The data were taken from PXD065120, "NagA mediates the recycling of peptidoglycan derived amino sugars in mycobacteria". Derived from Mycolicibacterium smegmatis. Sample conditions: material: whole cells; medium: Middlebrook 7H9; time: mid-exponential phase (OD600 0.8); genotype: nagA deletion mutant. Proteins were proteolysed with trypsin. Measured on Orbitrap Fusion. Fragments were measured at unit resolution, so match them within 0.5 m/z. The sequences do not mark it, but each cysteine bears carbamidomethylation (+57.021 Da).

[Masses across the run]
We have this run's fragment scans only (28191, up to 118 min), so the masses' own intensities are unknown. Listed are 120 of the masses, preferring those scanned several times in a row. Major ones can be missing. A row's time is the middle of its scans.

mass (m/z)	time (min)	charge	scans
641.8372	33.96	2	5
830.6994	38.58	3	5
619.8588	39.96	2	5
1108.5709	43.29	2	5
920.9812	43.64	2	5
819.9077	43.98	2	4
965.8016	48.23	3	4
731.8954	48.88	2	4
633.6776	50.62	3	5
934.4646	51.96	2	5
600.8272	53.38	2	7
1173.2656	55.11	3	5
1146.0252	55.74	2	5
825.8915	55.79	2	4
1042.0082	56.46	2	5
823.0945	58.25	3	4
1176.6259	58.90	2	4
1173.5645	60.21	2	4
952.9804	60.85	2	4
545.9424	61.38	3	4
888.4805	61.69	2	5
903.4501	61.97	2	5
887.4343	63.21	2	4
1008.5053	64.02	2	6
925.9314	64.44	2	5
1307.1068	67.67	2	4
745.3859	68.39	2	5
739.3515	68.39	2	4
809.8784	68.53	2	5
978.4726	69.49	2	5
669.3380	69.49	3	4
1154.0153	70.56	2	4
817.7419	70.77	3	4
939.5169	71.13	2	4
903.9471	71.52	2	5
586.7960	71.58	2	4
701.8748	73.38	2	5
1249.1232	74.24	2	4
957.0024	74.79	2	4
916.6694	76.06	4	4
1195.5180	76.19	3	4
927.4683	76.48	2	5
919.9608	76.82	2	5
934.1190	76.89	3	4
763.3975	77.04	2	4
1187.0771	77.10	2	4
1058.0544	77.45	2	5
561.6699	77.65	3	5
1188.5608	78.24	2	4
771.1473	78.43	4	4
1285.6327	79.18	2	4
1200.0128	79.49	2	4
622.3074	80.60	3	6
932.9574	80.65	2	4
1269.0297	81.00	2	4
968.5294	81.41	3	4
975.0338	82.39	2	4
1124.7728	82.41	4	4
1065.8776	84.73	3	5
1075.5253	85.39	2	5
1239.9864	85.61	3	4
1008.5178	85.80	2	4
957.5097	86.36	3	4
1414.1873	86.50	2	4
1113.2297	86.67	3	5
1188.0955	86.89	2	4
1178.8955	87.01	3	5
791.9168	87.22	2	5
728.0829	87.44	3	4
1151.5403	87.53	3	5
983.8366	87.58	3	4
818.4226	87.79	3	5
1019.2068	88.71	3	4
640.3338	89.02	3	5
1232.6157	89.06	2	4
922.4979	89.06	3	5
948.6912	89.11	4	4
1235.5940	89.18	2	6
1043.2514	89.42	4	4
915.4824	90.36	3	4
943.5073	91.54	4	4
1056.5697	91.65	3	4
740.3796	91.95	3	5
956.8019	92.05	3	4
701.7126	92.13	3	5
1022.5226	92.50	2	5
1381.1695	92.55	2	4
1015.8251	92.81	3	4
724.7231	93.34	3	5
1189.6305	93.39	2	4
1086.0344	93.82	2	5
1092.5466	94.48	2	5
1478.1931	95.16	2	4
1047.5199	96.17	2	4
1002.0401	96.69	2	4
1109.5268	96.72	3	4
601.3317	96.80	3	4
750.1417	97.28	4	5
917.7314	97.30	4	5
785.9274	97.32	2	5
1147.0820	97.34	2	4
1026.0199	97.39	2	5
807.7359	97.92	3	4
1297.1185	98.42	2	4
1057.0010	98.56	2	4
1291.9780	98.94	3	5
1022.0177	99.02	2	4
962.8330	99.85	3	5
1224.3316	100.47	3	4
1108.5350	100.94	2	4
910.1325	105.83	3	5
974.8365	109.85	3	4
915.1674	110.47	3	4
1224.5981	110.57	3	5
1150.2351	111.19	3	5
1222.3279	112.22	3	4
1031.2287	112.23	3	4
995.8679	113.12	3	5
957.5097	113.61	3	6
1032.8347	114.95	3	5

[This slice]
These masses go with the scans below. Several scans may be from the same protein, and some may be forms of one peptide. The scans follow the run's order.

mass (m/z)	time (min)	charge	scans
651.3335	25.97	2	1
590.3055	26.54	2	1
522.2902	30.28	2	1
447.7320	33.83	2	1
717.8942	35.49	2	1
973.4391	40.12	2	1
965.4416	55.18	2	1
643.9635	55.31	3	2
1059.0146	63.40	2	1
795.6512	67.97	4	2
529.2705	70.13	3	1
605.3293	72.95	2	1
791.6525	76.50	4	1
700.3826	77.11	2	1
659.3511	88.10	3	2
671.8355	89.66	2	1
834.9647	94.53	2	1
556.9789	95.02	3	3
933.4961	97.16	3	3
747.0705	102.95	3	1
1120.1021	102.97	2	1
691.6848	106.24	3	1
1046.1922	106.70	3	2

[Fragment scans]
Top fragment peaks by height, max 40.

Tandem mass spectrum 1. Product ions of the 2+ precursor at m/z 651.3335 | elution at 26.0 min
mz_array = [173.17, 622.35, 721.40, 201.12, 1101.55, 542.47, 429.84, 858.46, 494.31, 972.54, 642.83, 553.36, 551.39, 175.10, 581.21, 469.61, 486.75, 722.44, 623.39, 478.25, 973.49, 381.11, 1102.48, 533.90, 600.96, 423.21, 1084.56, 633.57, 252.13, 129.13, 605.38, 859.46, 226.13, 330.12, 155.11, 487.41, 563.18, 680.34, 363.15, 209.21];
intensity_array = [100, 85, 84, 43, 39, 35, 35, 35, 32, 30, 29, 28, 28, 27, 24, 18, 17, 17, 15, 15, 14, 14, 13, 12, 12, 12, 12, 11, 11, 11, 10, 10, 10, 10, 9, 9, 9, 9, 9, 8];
Leading candidate: TVENHVQATFR
Confidence: firm
Protein: DNA-binding response regulator, LuxR family protein (MSMEG_3240, A0QXB5)
Interpreted peaks: 173.17: a2, 175.10: y1, 201.12: b2, 330.12: b3, 423.21: y3, 429.84: y7++, 486.75: y8++, 494.31: y4, 542.47: y9-H2O++, 551.39: y9++, 563.18: b5-H2O, 581.21: b5, 600.96: y10++, 605.38: y5-NH3, 622.35: y5, 623.39: y5 iso1, 680.34: b6, 721.40: y6, 722.44: y6 iso1, 858.46: y7, 859.46: y7 iso1, 972.54: y8, 973.49: y8 iso1, 1084.56: y9-NH3, 1101.55: y9, 1102.48: y9 iso1

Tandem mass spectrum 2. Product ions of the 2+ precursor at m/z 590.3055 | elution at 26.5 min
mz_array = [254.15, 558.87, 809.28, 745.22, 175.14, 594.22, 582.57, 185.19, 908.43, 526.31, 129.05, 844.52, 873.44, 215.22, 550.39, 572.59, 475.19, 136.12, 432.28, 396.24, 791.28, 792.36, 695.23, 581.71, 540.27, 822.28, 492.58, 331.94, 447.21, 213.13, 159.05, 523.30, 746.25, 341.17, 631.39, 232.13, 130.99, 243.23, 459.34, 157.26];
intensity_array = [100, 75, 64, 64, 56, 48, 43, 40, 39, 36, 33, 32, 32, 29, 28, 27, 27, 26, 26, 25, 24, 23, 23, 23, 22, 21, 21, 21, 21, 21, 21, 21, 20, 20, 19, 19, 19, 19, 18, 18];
Leading candidate: GTIVNTASM(ox)AAK
Confidence: firm
Protein: Short-chain dehydrogenase/reductase SDR (MSMEI_3033, I7G1A4)
Interpreted peaks: 129.05: y1-H2O, 130.99: a2, 159.05: b2, 254.15: b3-H2O, 523.30: y5, 594.22: y6, 695.23: y7, 791.28: y8-H2O, 809.28: y8, 873.44: b9-H2O, 908.43: y9

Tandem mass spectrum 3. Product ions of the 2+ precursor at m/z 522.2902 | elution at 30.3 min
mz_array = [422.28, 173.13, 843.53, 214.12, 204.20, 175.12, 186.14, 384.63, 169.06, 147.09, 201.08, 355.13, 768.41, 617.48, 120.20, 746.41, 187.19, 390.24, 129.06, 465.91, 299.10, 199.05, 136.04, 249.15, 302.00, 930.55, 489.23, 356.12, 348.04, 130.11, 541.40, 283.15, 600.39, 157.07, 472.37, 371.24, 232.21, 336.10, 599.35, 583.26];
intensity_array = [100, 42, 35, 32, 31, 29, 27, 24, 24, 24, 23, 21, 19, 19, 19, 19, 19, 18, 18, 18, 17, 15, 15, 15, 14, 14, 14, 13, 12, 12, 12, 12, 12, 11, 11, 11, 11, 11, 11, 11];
Leading candidate: ISPEQVSVGK
Confidence: firm
Protein: Glutaryl-CoA dehydrogenase (MSMEG_5267, A0R2X4)
Interpreted peaks: 129.06: y1-H2O, 147.09: y1, 173.13: a2, 186.14: y2-H2O, 201.08: b2, 204.20: y2, 390.24: y4, 422.28: y8++, 465.91: y9++, 489.23: y5, 599.35: y6-H2O, 600.39: y6-NH3, 617.48: y6, 746.41: y7, 843.53: y8, 930.55: y9

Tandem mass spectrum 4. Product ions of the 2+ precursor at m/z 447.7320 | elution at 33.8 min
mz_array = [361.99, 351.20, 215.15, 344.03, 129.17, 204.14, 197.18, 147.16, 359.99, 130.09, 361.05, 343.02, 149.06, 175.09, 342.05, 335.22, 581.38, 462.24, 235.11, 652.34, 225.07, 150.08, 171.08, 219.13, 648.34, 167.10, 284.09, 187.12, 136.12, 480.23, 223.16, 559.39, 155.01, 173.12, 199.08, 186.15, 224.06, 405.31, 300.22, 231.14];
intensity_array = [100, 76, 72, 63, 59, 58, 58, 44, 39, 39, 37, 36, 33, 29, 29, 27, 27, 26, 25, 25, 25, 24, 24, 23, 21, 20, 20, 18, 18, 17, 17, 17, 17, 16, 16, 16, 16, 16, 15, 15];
Leading candidate: ELATEFGK
Confidence: firm
Protein: Glutaryl-CoA dehydrogenase (MSMEG_5267, A0R2X4)
Interpreted peaks: 129.17: y1-H2O, 147.16: y1, 186.15: y2-H2O, 187.12: y2-NH3, 204.14: y2, 215.15: a2, 225.07: b2-H2O, 351.20: y3, 462.24: y4-H2O, 480.23: y4, 581.38: y5, 652.34: y6

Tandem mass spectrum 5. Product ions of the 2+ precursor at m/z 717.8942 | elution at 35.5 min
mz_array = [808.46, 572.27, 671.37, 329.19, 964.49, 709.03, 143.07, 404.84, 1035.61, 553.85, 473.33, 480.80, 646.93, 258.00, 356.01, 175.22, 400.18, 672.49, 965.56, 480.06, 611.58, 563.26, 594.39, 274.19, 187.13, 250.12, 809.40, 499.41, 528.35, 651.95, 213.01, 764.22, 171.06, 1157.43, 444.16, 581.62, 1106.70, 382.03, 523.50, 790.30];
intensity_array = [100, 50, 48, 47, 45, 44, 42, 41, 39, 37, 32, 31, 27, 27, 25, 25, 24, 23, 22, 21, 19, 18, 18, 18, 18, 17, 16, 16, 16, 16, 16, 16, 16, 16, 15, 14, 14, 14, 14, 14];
Leading candidate: AAADAAGVHVVINAR
Confidence: firm
Protein: Transferase (MSMEG_0422, A0QPJ7)
Interpreted peaks: 143.07: b2, 175.22: y1, 329.19: b4, 400.18: b5, 404.84: y7++, 473.33: y4, 528.35: b7, 553.85: y11++, 572.27: y5, 611.58: y12++, 646.93: y13++, 671.37: y6, 672.49: y6 iso1, 709.03: precursor-H2O++, 764.22: b9, 808.46: y7, 809.40: y7 iso1, 964.49: y9, 965.56: y9 iso1, 1035.61: y10, 1106.70: y11

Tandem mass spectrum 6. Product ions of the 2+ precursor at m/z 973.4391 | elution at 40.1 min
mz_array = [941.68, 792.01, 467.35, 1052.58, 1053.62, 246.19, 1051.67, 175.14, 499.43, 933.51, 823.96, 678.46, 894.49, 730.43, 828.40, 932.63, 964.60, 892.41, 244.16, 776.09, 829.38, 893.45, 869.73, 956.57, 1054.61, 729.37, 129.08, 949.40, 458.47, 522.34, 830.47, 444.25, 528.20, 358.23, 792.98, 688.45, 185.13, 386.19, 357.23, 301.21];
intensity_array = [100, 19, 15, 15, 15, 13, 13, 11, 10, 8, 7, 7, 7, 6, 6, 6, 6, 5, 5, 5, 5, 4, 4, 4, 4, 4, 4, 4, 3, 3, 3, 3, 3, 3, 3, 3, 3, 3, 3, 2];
Leading candidate: IADTGTQFDGM(ox)DRFEAR
Confidence: firm
Protein: Valine--tRNA ligase (valS, I7G5N8)
Interpreted peaks: 175.14: y1, 185.13: b2, 246.19: y2, 357.23: y3-H2O, 358.23: y3-NH3, 499.43: y8++, 522.34: y4, 678.46: y5, 823.96: y14++, 949.40: b9, 964.60: precursor-H2O++

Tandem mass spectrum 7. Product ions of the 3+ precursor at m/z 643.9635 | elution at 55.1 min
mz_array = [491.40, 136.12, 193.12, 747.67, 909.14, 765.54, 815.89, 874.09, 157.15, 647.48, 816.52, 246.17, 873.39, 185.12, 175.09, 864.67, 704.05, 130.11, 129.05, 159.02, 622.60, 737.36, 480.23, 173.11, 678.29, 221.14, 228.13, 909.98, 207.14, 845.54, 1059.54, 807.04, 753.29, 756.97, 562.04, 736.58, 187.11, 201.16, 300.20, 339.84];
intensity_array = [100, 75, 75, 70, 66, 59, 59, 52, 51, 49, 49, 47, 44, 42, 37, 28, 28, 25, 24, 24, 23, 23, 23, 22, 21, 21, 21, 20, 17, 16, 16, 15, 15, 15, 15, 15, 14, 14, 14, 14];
Against scan 6, the neutral mass is about 15.99 Da lighter. The peaks in common include that scan's b2, y1, y2 and y5. Moved by the same mass, divided by the ion's charge: that scan's y8++ to 491.40, y14++ to 815.89.
Leading candidate: IADTGTQFDGMDRFEAR
Confidence: firm
Protein: Valine--tRNA ligase (valS, I7G5N8)
Interpreted peaks: 157.15: a2, 175.09: y1, 185.12: b2, 201.16: b4++, 228.13: y2-H2O, 246.17: y2, 300.20: b3, 339.84: y5++, 491.40: y8++, 622.60: y10++, 678.29: y5, 765.54: y13++, 807.04: y14-H2O++, 815.89: y14++, 873.39: y15++, 909.14: y16++

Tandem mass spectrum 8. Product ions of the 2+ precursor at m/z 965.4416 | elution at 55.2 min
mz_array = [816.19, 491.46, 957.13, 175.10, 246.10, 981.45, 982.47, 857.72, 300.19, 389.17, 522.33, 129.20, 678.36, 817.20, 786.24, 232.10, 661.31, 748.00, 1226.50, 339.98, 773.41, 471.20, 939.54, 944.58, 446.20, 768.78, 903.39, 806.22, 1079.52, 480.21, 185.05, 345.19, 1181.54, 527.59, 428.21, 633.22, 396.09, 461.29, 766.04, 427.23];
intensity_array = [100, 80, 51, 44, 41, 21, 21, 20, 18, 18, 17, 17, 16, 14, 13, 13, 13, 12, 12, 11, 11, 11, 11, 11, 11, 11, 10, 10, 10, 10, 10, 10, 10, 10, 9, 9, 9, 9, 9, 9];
The same neutral mass as scan 7, at another charge and at about the same time. Shared peaks include that scan's b2, b3, y1, y2, y5, y8++ and y14++.
Leading candidate: IADTGTQFDGMDRFEAR
Confidence: good
Protein: Valine--tRNA ligase (valS, I7G5N8)
Interpreted peaks: 175.10: y1, 185.05: b2, 246.10: y2, 300.19: b3, 491.46: y8++, 522.33: y4, 661.31: y5-NH3, 678.36: y5, 816.19: y14++, 981.45: y8, 1079.52: y9-NH3, 1226.50: y10-NH3

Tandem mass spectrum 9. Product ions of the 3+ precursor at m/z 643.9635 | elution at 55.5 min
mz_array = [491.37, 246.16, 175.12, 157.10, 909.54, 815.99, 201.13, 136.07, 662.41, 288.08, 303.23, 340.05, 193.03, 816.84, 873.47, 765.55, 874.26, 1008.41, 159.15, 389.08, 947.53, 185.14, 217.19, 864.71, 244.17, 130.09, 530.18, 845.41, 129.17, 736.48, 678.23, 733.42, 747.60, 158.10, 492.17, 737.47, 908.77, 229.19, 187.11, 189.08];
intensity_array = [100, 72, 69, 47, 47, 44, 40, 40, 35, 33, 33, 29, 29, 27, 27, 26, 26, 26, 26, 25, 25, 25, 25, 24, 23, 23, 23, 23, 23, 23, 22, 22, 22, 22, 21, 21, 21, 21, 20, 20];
Same precursor as scan 7 and at about the same time. The peaks in common include that scan's y1, y2, y5, y8++, y13++, y14++, y15++ and y16++.
Leading candidate: IADTGTQFDGMDRFEAR
Confidence: firm
Protein: Valine--tRNA ligase (valS, I7G5N8)
Interpreted peaks: 157.10: a2 or y1-H2O, 175.12: y1, 185.14: b2, 201.13: b4++, 229.19: y2-NH3, 246.16: y2, 491.37: y8++, 678.23: y5, 765.55: y13++, 815.99: y14++, 873.47: y15++, 908.77: y16++

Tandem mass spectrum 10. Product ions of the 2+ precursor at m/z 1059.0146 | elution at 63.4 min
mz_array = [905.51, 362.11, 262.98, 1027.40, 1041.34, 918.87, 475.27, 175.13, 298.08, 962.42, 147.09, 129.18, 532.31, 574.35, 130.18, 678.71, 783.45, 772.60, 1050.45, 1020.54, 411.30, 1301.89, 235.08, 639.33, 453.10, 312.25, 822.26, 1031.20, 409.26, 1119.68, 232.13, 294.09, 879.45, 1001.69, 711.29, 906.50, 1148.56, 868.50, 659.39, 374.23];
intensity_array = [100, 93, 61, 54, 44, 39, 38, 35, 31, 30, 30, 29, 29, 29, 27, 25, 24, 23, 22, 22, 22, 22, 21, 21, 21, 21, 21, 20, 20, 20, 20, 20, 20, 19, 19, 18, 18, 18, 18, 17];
Leading candidate: DM(ox)VIVADTHVDPEFGTGAVK
Confidence: firm
Protein: Valine--tRNA ligase (valS, I7G5N8)
Interpreted peaks: 129.18: y1-H2O, 147.09: y1, 235.08: a2, 262.98: b2, 362.11: b3, 374.23: y4, 475.27: y5 or b4, 532.31: y6, 574.35: b5, 772.60: y15++, 905.51: y9, 906.50: y9 iso1, 1001.69: y19++, 1020.54: y10, 1119.68: y11

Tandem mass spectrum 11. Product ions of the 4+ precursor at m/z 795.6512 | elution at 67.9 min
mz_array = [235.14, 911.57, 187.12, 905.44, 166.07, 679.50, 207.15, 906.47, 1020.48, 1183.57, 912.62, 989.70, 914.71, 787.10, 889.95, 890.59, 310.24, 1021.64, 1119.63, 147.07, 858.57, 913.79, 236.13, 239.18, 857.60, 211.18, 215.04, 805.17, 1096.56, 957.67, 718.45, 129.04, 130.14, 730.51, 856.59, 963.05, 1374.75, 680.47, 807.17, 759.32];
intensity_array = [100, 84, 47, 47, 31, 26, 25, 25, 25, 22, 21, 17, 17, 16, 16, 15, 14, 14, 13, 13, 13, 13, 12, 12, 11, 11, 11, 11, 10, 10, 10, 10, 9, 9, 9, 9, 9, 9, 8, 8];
Compared with scan 10, this peptide measures about 1062.56 Da heavier. The peaks in common include scan 10's y1, y9, y10 and y11.
Leading candidate: TLPHPFVDRDM(ox)VIVADTHVDPEFGTGAVK
Confidence: good
Protein: Valine--tRNA ligase (valS, I7G5N8)
Interpreted peaks: 129.04: y1-H2O, 147.07: y1, 187.12: a2, 215.04: b2, 679.50: y7 or y13++, 759.32: b20+++, 905.44: y9, 906.47: y9 iso1, 911.57: y25+++ or b16++, 1020.48: y10, 1021.64: y10 iso1, 1119.63: y11

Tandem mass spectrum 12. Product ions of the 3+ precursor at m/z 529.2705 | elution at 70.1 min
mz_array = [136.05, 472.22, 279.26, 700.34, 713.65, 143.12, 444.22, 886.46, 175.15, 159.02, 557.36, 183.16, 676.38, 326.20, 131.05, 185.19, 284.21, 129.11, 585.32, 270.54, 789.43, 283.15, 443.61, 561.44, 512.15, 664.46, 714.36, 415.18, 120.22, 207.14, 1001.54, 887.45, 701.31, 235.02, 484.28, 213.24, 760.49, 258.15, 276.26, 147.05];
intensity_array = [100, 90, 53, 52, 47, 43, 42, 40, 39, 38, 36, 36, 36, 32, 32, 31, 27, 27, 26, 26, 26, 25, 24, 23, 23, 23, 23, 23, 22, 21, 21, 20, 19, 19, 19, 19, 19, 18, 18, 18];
Leading candidate: SRGNGIDPLDWVEK
Confidence: firm
Protein: Valine--tRNA ligase (valS, I7G5N8)
Interpreted peaks: 129.11: y1-H2O, 147.05: y1, 159.02: immonium W, 258.15: y2-H2O, 276.26: y2, 283.15: b3-H2O, 284.21: b3-NH3 or b6-H2O++, 415.18: b4, 444.22: y7++, 472.22: b5, 561.44: y4, 585.32: b6, 676.38: y5, 700.34: b7, 701.31: b7 iso1, 789.43: y6, 886.46: y7, 887.45: y7 iso1, 1001.54: y8

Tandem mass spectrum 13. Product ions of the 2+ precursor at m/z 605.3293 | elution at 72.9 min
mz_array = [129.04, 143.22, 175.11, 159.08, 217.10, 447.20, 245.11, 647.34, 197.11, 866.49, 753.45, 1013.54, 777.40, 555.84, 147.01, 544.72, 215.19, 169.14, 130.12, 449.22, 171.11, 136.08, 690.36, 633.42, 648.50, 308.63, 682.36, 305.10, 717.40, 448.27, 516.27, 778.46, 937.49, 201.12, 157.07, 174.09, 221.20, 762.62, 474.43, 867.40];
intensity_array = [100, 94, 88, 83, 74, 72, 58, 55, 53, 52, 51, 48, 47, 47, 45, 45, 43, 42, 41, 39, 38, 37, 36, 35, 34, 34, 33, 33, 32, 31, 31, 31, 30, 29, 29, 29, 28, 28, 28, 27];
Leading candidate: VPFLADYVASK
Confidence: firm
Protein: Short-chain dehydrogenase/reductase SDR (MSMEI_3033, I7G1A4)
Interpreted peaks: 136.08: immonium Y, 147.01: y1, 169.14: a2, 197.11: b2, 305.10: y3, 555.84: y10++, 682.36: y6, 753.45: y7, 866.49: y8, 867.40: y8 iso1, 1013.54: y9

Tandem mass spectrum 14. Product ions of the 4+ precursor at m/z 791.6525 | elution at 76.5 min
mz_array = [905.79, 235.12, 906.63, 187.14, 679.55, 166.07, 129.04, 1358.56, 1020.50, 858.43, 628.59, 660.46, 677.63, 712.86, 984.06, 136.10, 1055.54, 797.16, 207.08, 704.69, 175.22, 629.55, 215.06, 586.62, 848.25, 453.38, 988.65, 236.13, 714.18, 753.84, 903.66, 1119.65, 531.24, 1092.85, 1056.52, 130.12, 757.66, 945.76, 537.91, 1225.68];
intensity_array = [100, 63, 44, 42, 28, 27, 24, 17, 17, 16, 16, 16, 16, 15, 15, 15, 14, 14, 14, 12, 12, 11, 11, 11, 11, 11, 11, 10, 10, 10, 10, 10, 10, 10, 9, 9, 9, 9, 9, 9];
Relative to scan 11, this peptide measures about 15.99 Da lighter. Shared peaks include scan 11's b2, y9, y10 and y11.
Leading candidate: TLPHPFVDRDMVIVADTHVDPEFGTGAVK
Confidence: good
Protein: Valine--tRNA ligase (valS, I7G5N8)
Interpreted peaks: 129.04: y1-H2O, 187.14: a2, 215.06: b2, 453.38: y9++, 679.55: y7 or y13++, 905.79: y9, 906.63: y9 iso1, 945.76: b17-H2O++ or y26-H2O+++, 984.06: y27+++, 1020.50: y10, 1119.65: y11, 1358.56: y25++

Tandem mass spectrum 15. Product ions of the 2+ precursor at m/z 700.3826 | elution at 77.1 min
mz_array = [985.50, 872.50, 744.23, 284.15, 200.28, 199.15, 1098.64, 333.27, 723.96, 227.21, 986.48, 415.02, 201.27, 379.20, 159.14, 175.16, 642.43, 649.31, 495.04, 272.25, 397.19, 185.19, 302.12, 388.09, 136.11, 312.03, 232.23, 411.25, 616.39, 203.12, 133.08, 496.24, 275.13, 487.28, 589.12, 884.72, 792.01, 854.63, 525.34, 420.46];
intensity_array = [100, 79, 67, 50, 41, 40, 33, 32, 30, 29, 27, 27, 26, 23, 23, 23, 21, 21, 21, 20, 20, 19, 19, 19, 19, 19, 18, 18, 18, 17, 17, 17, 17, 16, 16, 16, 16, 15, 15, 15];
Leading candidate: STIILQTFYTGR
Confidence: firm
Protein: Leucine-responsive regulatory protein (MSMEG_1763, A0QT97)
Interpreted peaks: 136.11: immonium Y, 175.16: y1, 232.23: y2, 284.15: b3-H2O, 302.12: b3, 333.27: y3, 397.19: b4-H2O, 415.02: b4, 744.23: y6, 872.50: y7, 985.50: y8, 986.48: y8 iso1, 1098.64: y9

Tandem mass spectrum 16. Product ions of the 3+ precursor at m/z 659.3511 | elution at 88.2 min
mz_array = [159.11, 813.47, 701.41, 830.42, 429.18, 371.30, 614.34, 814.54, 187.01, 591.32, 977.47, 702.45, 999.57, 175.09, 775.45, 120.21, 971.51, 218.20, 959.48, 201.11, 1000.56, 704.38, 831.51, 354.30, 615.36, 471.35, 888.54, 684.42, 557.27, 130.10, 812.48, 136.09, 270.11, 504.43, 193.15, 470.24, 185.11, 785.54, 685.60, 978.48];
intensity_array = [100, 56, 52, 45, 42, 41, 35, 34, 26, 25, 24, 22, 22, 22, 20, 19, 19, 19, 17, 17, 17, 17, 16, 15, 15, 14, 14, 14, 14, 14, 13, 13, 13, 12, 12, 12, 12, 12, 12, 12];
Leading candidate: LRPFVAEWFESGSVPVR
Confidence: firm
Protein: Glutaryl-CoA dehydrogenase (MSMEG_5267, A0R2X4)
Interpreted peaks: 120.21: immonium F, 136.09: b2++, 159.11: immonium W, 175.09: y1, 270.11: b2, 354.30: y3-NH3, 371.30: y3, 470.24: y4, 557.27: y5, 614.34: y6, 615.36: y6 iso1, 684.42: b6, 701.41: y7, 702.45: y7 iso1, 813.47: b7, 814.54: b7 iso1, 830.42: y8, 831.51: y8 iso1, 959.48: y9-H2O, 977.47: y9, 978.48: y9 iso1, 999.57: b8, 1000.56: b8 iso1

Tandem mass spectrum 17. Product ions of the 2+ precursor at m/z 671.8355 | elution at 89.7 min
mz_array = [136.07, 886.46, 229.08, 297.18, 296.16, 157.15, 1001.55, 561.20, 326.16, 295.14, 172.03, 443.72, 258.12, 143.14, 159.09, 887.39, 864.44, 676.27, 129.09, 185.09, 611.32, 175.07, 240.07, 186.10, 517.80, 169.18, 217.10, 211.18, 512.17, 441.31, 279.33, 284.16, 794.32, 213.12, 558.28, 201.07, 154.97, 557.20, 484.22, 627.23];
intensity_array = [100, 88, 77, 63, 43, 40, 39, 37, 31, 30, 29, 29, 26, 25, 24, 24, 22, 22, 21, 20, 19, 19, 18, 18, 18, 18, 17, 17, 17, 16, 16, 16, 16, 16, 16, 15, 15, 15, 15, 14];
Relative to scan 12, the neutral mass is about 243.13 Da lighter. The peaks in common include that scan's y4, y5, y7 and y8. Shifted by that mass: scan 12's b4 to 172.03 (b2 here), b5 to 229.08 (b3 here).
Leading candidate: GNGIDPLDWVEK
Confidence: firm
Protein: Valine--tRNA ligase (valS, I7G5N8)
Interpreted peaks: 129.09: y1-H2O, 154.97: b2-NH3, 159.09: immonium W, 172.03: b2, 201.07: a3, 211.18: b3-H2O, 229.08: b3, 258.12: y2-H2O, 443.72: y7++, 558.28: y9++, 561.20: y4, 676.27: y5, 886.46: y7, 887.39: y7 iso1, 1001.55: y8

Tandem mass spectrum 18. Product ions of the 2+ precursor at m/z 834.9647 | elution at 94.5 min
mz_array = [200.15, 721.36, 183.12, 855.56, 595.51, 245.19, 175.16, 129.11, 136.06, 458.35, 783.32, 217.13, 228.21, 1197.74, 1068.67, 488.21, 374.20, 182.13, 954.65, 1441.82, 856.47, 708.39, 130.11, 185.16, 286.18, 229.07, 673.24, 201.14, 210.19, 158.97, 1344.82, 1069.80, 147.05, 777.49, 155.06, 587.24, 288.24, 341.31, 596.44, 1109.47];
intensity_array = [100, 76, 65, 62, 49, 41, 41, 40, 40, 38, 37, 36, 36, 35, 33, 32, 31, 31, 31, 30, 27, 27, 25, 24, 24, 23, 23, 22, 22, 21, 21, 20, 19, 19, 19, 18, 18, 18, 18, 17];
Leading candidate: QVPFENVFLHGLIR
Confidence: firm
Protein: Valine--tRNA ligase (valS, I7G5N8)
Interpreted peaks: 175.16: y1, 200.15: a2, 210.19: b2-H2O, 228.21: b2, 288.24: y2, 458.35: y4, 595.51: y5, 596.44: y5 iso1, 673.24: y11++, 708.39: y6, 721.36: y12++, 855.56: y7, 856.47: y7 iso1, 954.65: y8, 1068.67: y9, 1069.80: y9 iso1, 1197.74: y10, 1344.82: y11, 1441.82: y12

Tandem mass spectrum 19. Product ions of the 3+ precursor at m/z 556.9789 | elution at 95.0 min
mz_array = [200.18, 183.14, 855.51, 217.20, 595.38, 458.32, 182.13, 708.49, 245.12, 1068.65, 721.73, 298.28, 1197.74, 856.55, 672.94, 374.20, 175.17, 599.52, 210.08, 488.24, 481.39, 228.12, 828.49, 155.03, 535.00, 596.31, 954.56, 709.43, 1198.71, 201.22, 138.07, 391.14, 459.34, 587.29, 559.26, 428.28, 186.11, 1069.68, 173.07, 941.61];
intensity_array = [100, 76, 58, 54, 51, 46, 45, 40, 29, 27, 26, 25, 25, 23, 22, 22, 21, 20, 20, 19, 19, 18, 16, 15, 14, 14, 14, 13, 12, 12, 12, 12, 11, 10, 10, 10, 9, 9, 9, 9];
Same neutral mass as scan 18, at another charge and at about the same time. Shared peaks include that scan's y5, y6, y7, y8, y9, y10, y11++ and y12++.
Leading candidate: QVPFENVFLHGLIR
Confidence: firm
Protein: Valine--tRNA ligase (valS, I7G5N8)
Interpreted peaks: 175.17: y1, 200.18: a2, 210.08: b2-H2O, 228.12: b2, 298.28: y5++, 428.28: y7++, 458.32: y4, 459.34: y4 iso1, 481.39: b8++ or y12+++, 535.00: y9++, 595.38: y5, 596.31: y5 iso1, 599.52: y10++, 672.94: y11++, 708.49: y6, 709.43: y6 iso1, 721.73: y12++, 855.51: y7, 856.55: y7 iso1, 954.56: y8, 1068.65: y9, 1069.68: y9 iso1, 1197.74: y10, 1198.71: y10 iso1

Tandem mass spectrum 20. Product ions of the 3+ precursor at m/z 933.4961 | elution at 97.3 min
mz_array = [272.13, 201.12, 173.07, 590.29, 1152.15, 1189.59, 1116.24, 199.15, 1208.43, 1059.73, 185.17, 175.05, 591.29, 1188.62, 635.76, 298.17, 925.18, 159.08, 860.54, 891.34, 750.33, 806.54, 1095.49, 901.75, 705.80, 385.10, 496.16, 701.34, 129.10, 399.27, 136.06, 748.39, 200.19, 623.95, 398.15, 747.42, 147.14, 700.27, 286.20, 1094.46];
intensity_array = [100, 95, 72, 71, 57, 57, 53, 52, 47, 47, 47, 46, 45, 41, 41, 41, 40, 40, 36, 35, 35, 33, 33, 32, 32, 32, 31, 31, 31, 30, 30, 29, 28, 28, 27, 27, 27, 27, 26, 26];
Leading candidate: AEALLALHRPGDPGVLPTVWDAWSAR
Confidence: good
Protein: Transferase (MSMEG_0422, A0QPJ7)
Interpreted peaks: 159.08: immonium W, 173.07: a2, 175.05: y1, 201.12: b2, 272.13: b3, 385.10: b4, 590.29: y5, 700.27: b14++, 891.34: y7, 1188.62: y10

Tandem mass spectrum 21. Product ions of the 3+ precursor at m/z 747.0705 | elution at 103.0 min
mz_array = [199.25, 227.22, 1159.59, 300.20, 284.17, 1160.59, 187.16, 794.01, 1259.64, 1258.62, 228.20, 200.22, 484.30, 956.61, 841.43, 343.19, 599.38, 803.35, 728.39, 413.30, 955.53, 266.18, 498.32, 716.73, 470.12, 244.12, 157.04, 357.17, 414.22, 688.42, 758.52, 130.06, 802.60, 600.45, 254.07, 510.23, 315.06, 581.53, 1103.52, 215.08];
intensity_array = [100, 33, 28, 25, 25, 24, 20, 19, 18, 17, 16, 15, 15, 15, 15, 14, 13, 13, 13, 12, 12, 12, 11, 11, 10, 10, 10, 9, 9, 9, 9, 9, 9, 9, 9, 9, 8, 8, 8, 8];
Leading candidate: LIEGLLDAGVVGFNLEDTVHK
Confidence: firm
Protein: Transferase (MSMEG_0422, A0QPJ7)
Interpreted peaks: 130.06: y1-NH3, 199.25: a2, 227.22: b2, 266.18: y2-H2O, 284.17: y2, 300.20: y5++, 413.30: b4, 484.30: y4, 498.32: a5, 599.38: y5, 728.39: y6, 841.43: y7, 955.53: y8, 1159.59: y10, 1160.59: y10 iso1, 1258.62: y11

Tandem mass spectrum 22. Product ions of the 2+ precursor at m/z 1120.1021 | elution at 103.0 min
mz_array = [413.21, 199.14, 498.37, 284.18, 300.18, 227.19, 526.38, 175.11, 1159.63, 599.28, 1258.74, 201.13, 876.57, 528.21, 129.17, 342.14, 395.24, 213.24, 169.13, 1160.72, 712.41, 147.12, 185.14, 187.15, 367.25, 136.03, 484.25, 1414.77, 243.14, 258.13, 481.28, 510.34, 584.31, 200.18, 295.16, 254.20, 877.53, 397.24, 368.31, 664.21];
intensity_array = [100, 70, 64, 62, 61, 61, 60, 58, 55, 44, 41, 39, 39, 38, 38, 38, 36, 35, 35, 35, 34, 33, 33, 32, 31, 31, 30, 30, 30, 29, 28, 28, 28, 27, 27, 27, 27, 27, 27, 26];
The same neutral mass as scan 21, in a different charge state and at about the same time. Shared peaks include that scan's b2, b4, y2, y4, y5, y10 and y11.
Leading candidate: LIEGLLDAGVVGFNLEDTVHK
Confidence: firm
Protein: Transferase (MSMEG_0422, A0QPJ7)
Interpreted peaks: 129.17: y1-H2O, 147.12: y1, 199.14: a2, 227.19: b2, 284.18: y2, 395.24: b4-H2O, 413.21: b4, 484.25: y4, 498.37: a5, 526.38: b5, 599.28: y5, 1159.63: y10, 1160.72: y10 iso1, 1258.74: y11, 1414.77: y13

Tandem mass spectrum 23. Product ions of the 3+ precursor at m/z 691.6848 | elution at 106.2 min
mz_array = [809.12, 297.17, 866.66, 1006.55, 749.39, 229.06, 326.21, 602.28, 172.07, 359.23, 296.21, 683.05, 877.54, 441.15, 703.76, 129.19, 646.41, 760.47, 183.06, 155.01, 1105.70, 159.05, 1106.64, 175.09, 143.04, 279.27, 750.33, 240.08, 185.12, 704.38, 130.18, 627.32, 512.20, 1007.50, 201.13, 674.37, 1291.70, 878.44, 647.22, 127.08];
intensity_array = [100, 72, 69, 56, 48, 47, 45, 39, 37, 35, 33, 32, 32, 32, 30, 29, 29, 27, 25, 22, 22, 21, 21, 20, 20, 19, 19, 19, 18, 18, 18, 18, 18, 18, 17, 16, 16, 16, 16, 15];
Relative to scan 17, the neutral mass is about 730.38 Da heavier. Shared peaks include that scan's b2 and b3. Shifted by that mass, divided by the ion's charge: that scan's y4 to 1291.70 (y11 here), y7++ to 809.12 (y14++ here).
Leading candidate: GNGIDPLDWVEKFGADALR
Confidence: firm
Protein: Valine--tRNA ligase (valS, I7G5N8)
Interpreted peaks: 155.01: b2-NH3, 159.05: immonium W, 172.07: b2, 175.09: y1, 201.13: a3, 229.06: b3, 359.23: y3, 602.28: y6, 646.41: y11++, 703.76: y12++, 749.39: y7, 750.33: y7 iso1, 760.47: y13++, 809.12: y14++, 866.66: y15++, 877.54: y8, 878.44: y8 iso1, 1006.55: y9, 1007.50: y9 iso1, 1105.70: y10, 1291.70: y11

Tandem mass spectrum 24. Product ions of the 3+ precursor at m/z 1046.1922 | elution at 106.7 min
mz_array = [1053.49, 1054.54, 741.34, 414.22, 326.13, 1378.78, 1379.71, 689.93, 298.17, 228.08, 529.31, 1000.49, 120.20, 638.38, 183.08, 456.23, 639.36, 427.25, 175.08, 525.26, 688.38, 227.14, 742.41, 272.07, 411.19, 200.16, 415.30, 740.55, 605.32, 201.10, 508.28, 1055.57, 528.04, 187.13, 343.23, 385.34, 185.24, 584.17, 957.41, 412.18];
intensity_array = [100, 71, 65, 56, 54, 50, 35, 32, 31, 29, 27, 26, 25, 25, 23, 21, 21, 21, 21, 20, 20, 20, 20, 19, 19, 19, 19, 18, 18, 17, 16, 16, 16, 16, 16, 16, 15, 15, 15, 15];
Leading candidate: INPEALGNM(ox)LSAFVAITPLDPSQPDDAPAR
Confidence: good
Protein: Leucine-responsive regulatory protein (MSMEG_1763, A0QT97)
Interpreted peaks: 120.20: immonium F, 175.08: y1, 200.16: a2, 228.08: b2, 326.13: y3-NH3, 343.23: y3, 414.22: y4, 415.30: y4 iso1, 508.28: b5-NH3, 525.26: b5, 529.31: y5, 638.38: b6, 689.93: y13++, 740.55: y14++, 741.34: y7, 742.41: y7 iso1, 1053.49: y10, 1054.54: y10 iso1, 1378.78: y13, 1379.71: y13 iso1

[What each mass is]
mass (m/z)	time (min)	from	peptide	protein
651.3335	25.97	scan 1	TVENHVQATFR	DNA-binding response regulator, LuxR family protein (A0QXB5)
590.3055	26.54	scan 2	GTIVNTASM(ox)AAK	Short-chain dehydrogenase/reductase SDR (I7G1A4)
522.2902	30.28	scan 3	ISPEQVSVGK	Glutaryl-CoA dehydrogenase (A0R2X4)
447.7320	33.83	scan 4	ELATEFGK	Glutaryl-CoA dehydrogenase (A0R2X4)
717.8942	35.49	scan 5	AAADAAGVHVVINAR	Transferase (A0QPJ7)
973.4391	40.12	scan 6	IADTGTQFDGM(ox)DRFEAR	valS
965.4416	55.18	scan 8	IADTGTQFDGMDRFEAR	valS
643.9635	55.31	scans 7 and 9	IADTGTQFDGMDRFEAR	valS
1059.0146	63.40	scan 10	DM(ox)VIVADTHVDPEFGTGAVK	valS
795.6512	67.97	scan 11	TLPHPFVDRDM(ox)VIVADTHVDPEFGTGAVK	valS
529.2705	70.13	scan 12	SRGNGIDPLDWVEK	valS
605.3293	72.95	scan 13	VPFLADYVASK	Short-chain dehydrogenase/reductase SDR (I7G1A4)
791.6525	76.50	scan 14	TLPHPFVDRDMVIVADTHVDPEFGTGAVK	valS
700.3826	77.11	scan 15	STIILQTFYTGR	Leucine-responsive regulatory protein (A0QT97)
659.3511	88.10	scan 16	LRPFVAEWFESGSVPVR	Glutaryl-CoA dehydrogenase (A0R2X4)
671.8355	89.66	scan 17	GNGIDPLDWVEK	valS
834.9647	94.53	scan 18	QVPFENVFLHGLIR	valS
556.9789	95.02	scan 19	QVPFENVFLHGLIR	valS
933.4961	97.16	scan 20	AEALLALHRPGDPGVLPTVWDAWSAR	Transferase (A0QPJ7)
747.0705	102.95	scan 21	LIEGLLDAGVVGFNLEDTVHK	Transferase (A0QPJ7)
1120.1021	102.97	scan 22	LIEGLLDAGVVGFNLEDTVHK	Transferase (A0QPJ7)
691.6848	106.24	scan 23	GNGIDPLDWVEKFGADALR	valS
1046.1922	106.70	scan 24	INPEALGNM(ox)LSAFVAITPLDPSQPDDAPAR	Leucine-responsive regulatory protein (A0QT97)

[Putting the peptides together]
- Scans 2 and 13: 2 peptides of Short-chain dehydrogenase/reductase SDR (MSMEI_3033, I7G1A4). These scans cover residues 139-150 and 154-164 of its 264 residues.
- Scans 3, 4 and 16: 3 peptides of Glutaryl-CoA dehydrogenase (MSMEG_5267, A0R2X4). These scans cover residues 42-66 and 323-332 of its 396 residues.
- Scans 5, 20, 21 and 22: 3 peptides of Transferase (MSMEG_0422, A0QPJ7). These scans cover residues 13-38, 102-122 and 142-156 of its 255 residues.
- Scans 6, 7, 8, 9, 10, 11, 12, 14, 17, 18, 19 and 23: 7 peptides of Valine--tRNA ligase (valS, I7G5N8). These scans cover residues 254-282, 312-328, 521-534 and 544-564 of its 872 residues.
- Scans 15 and 24: 2 peptides of Leucine-responsive regulatory protein (MSMEG_1763, A0QT97). These scans cover residues 65-94 and 142-153 of its 157 residues.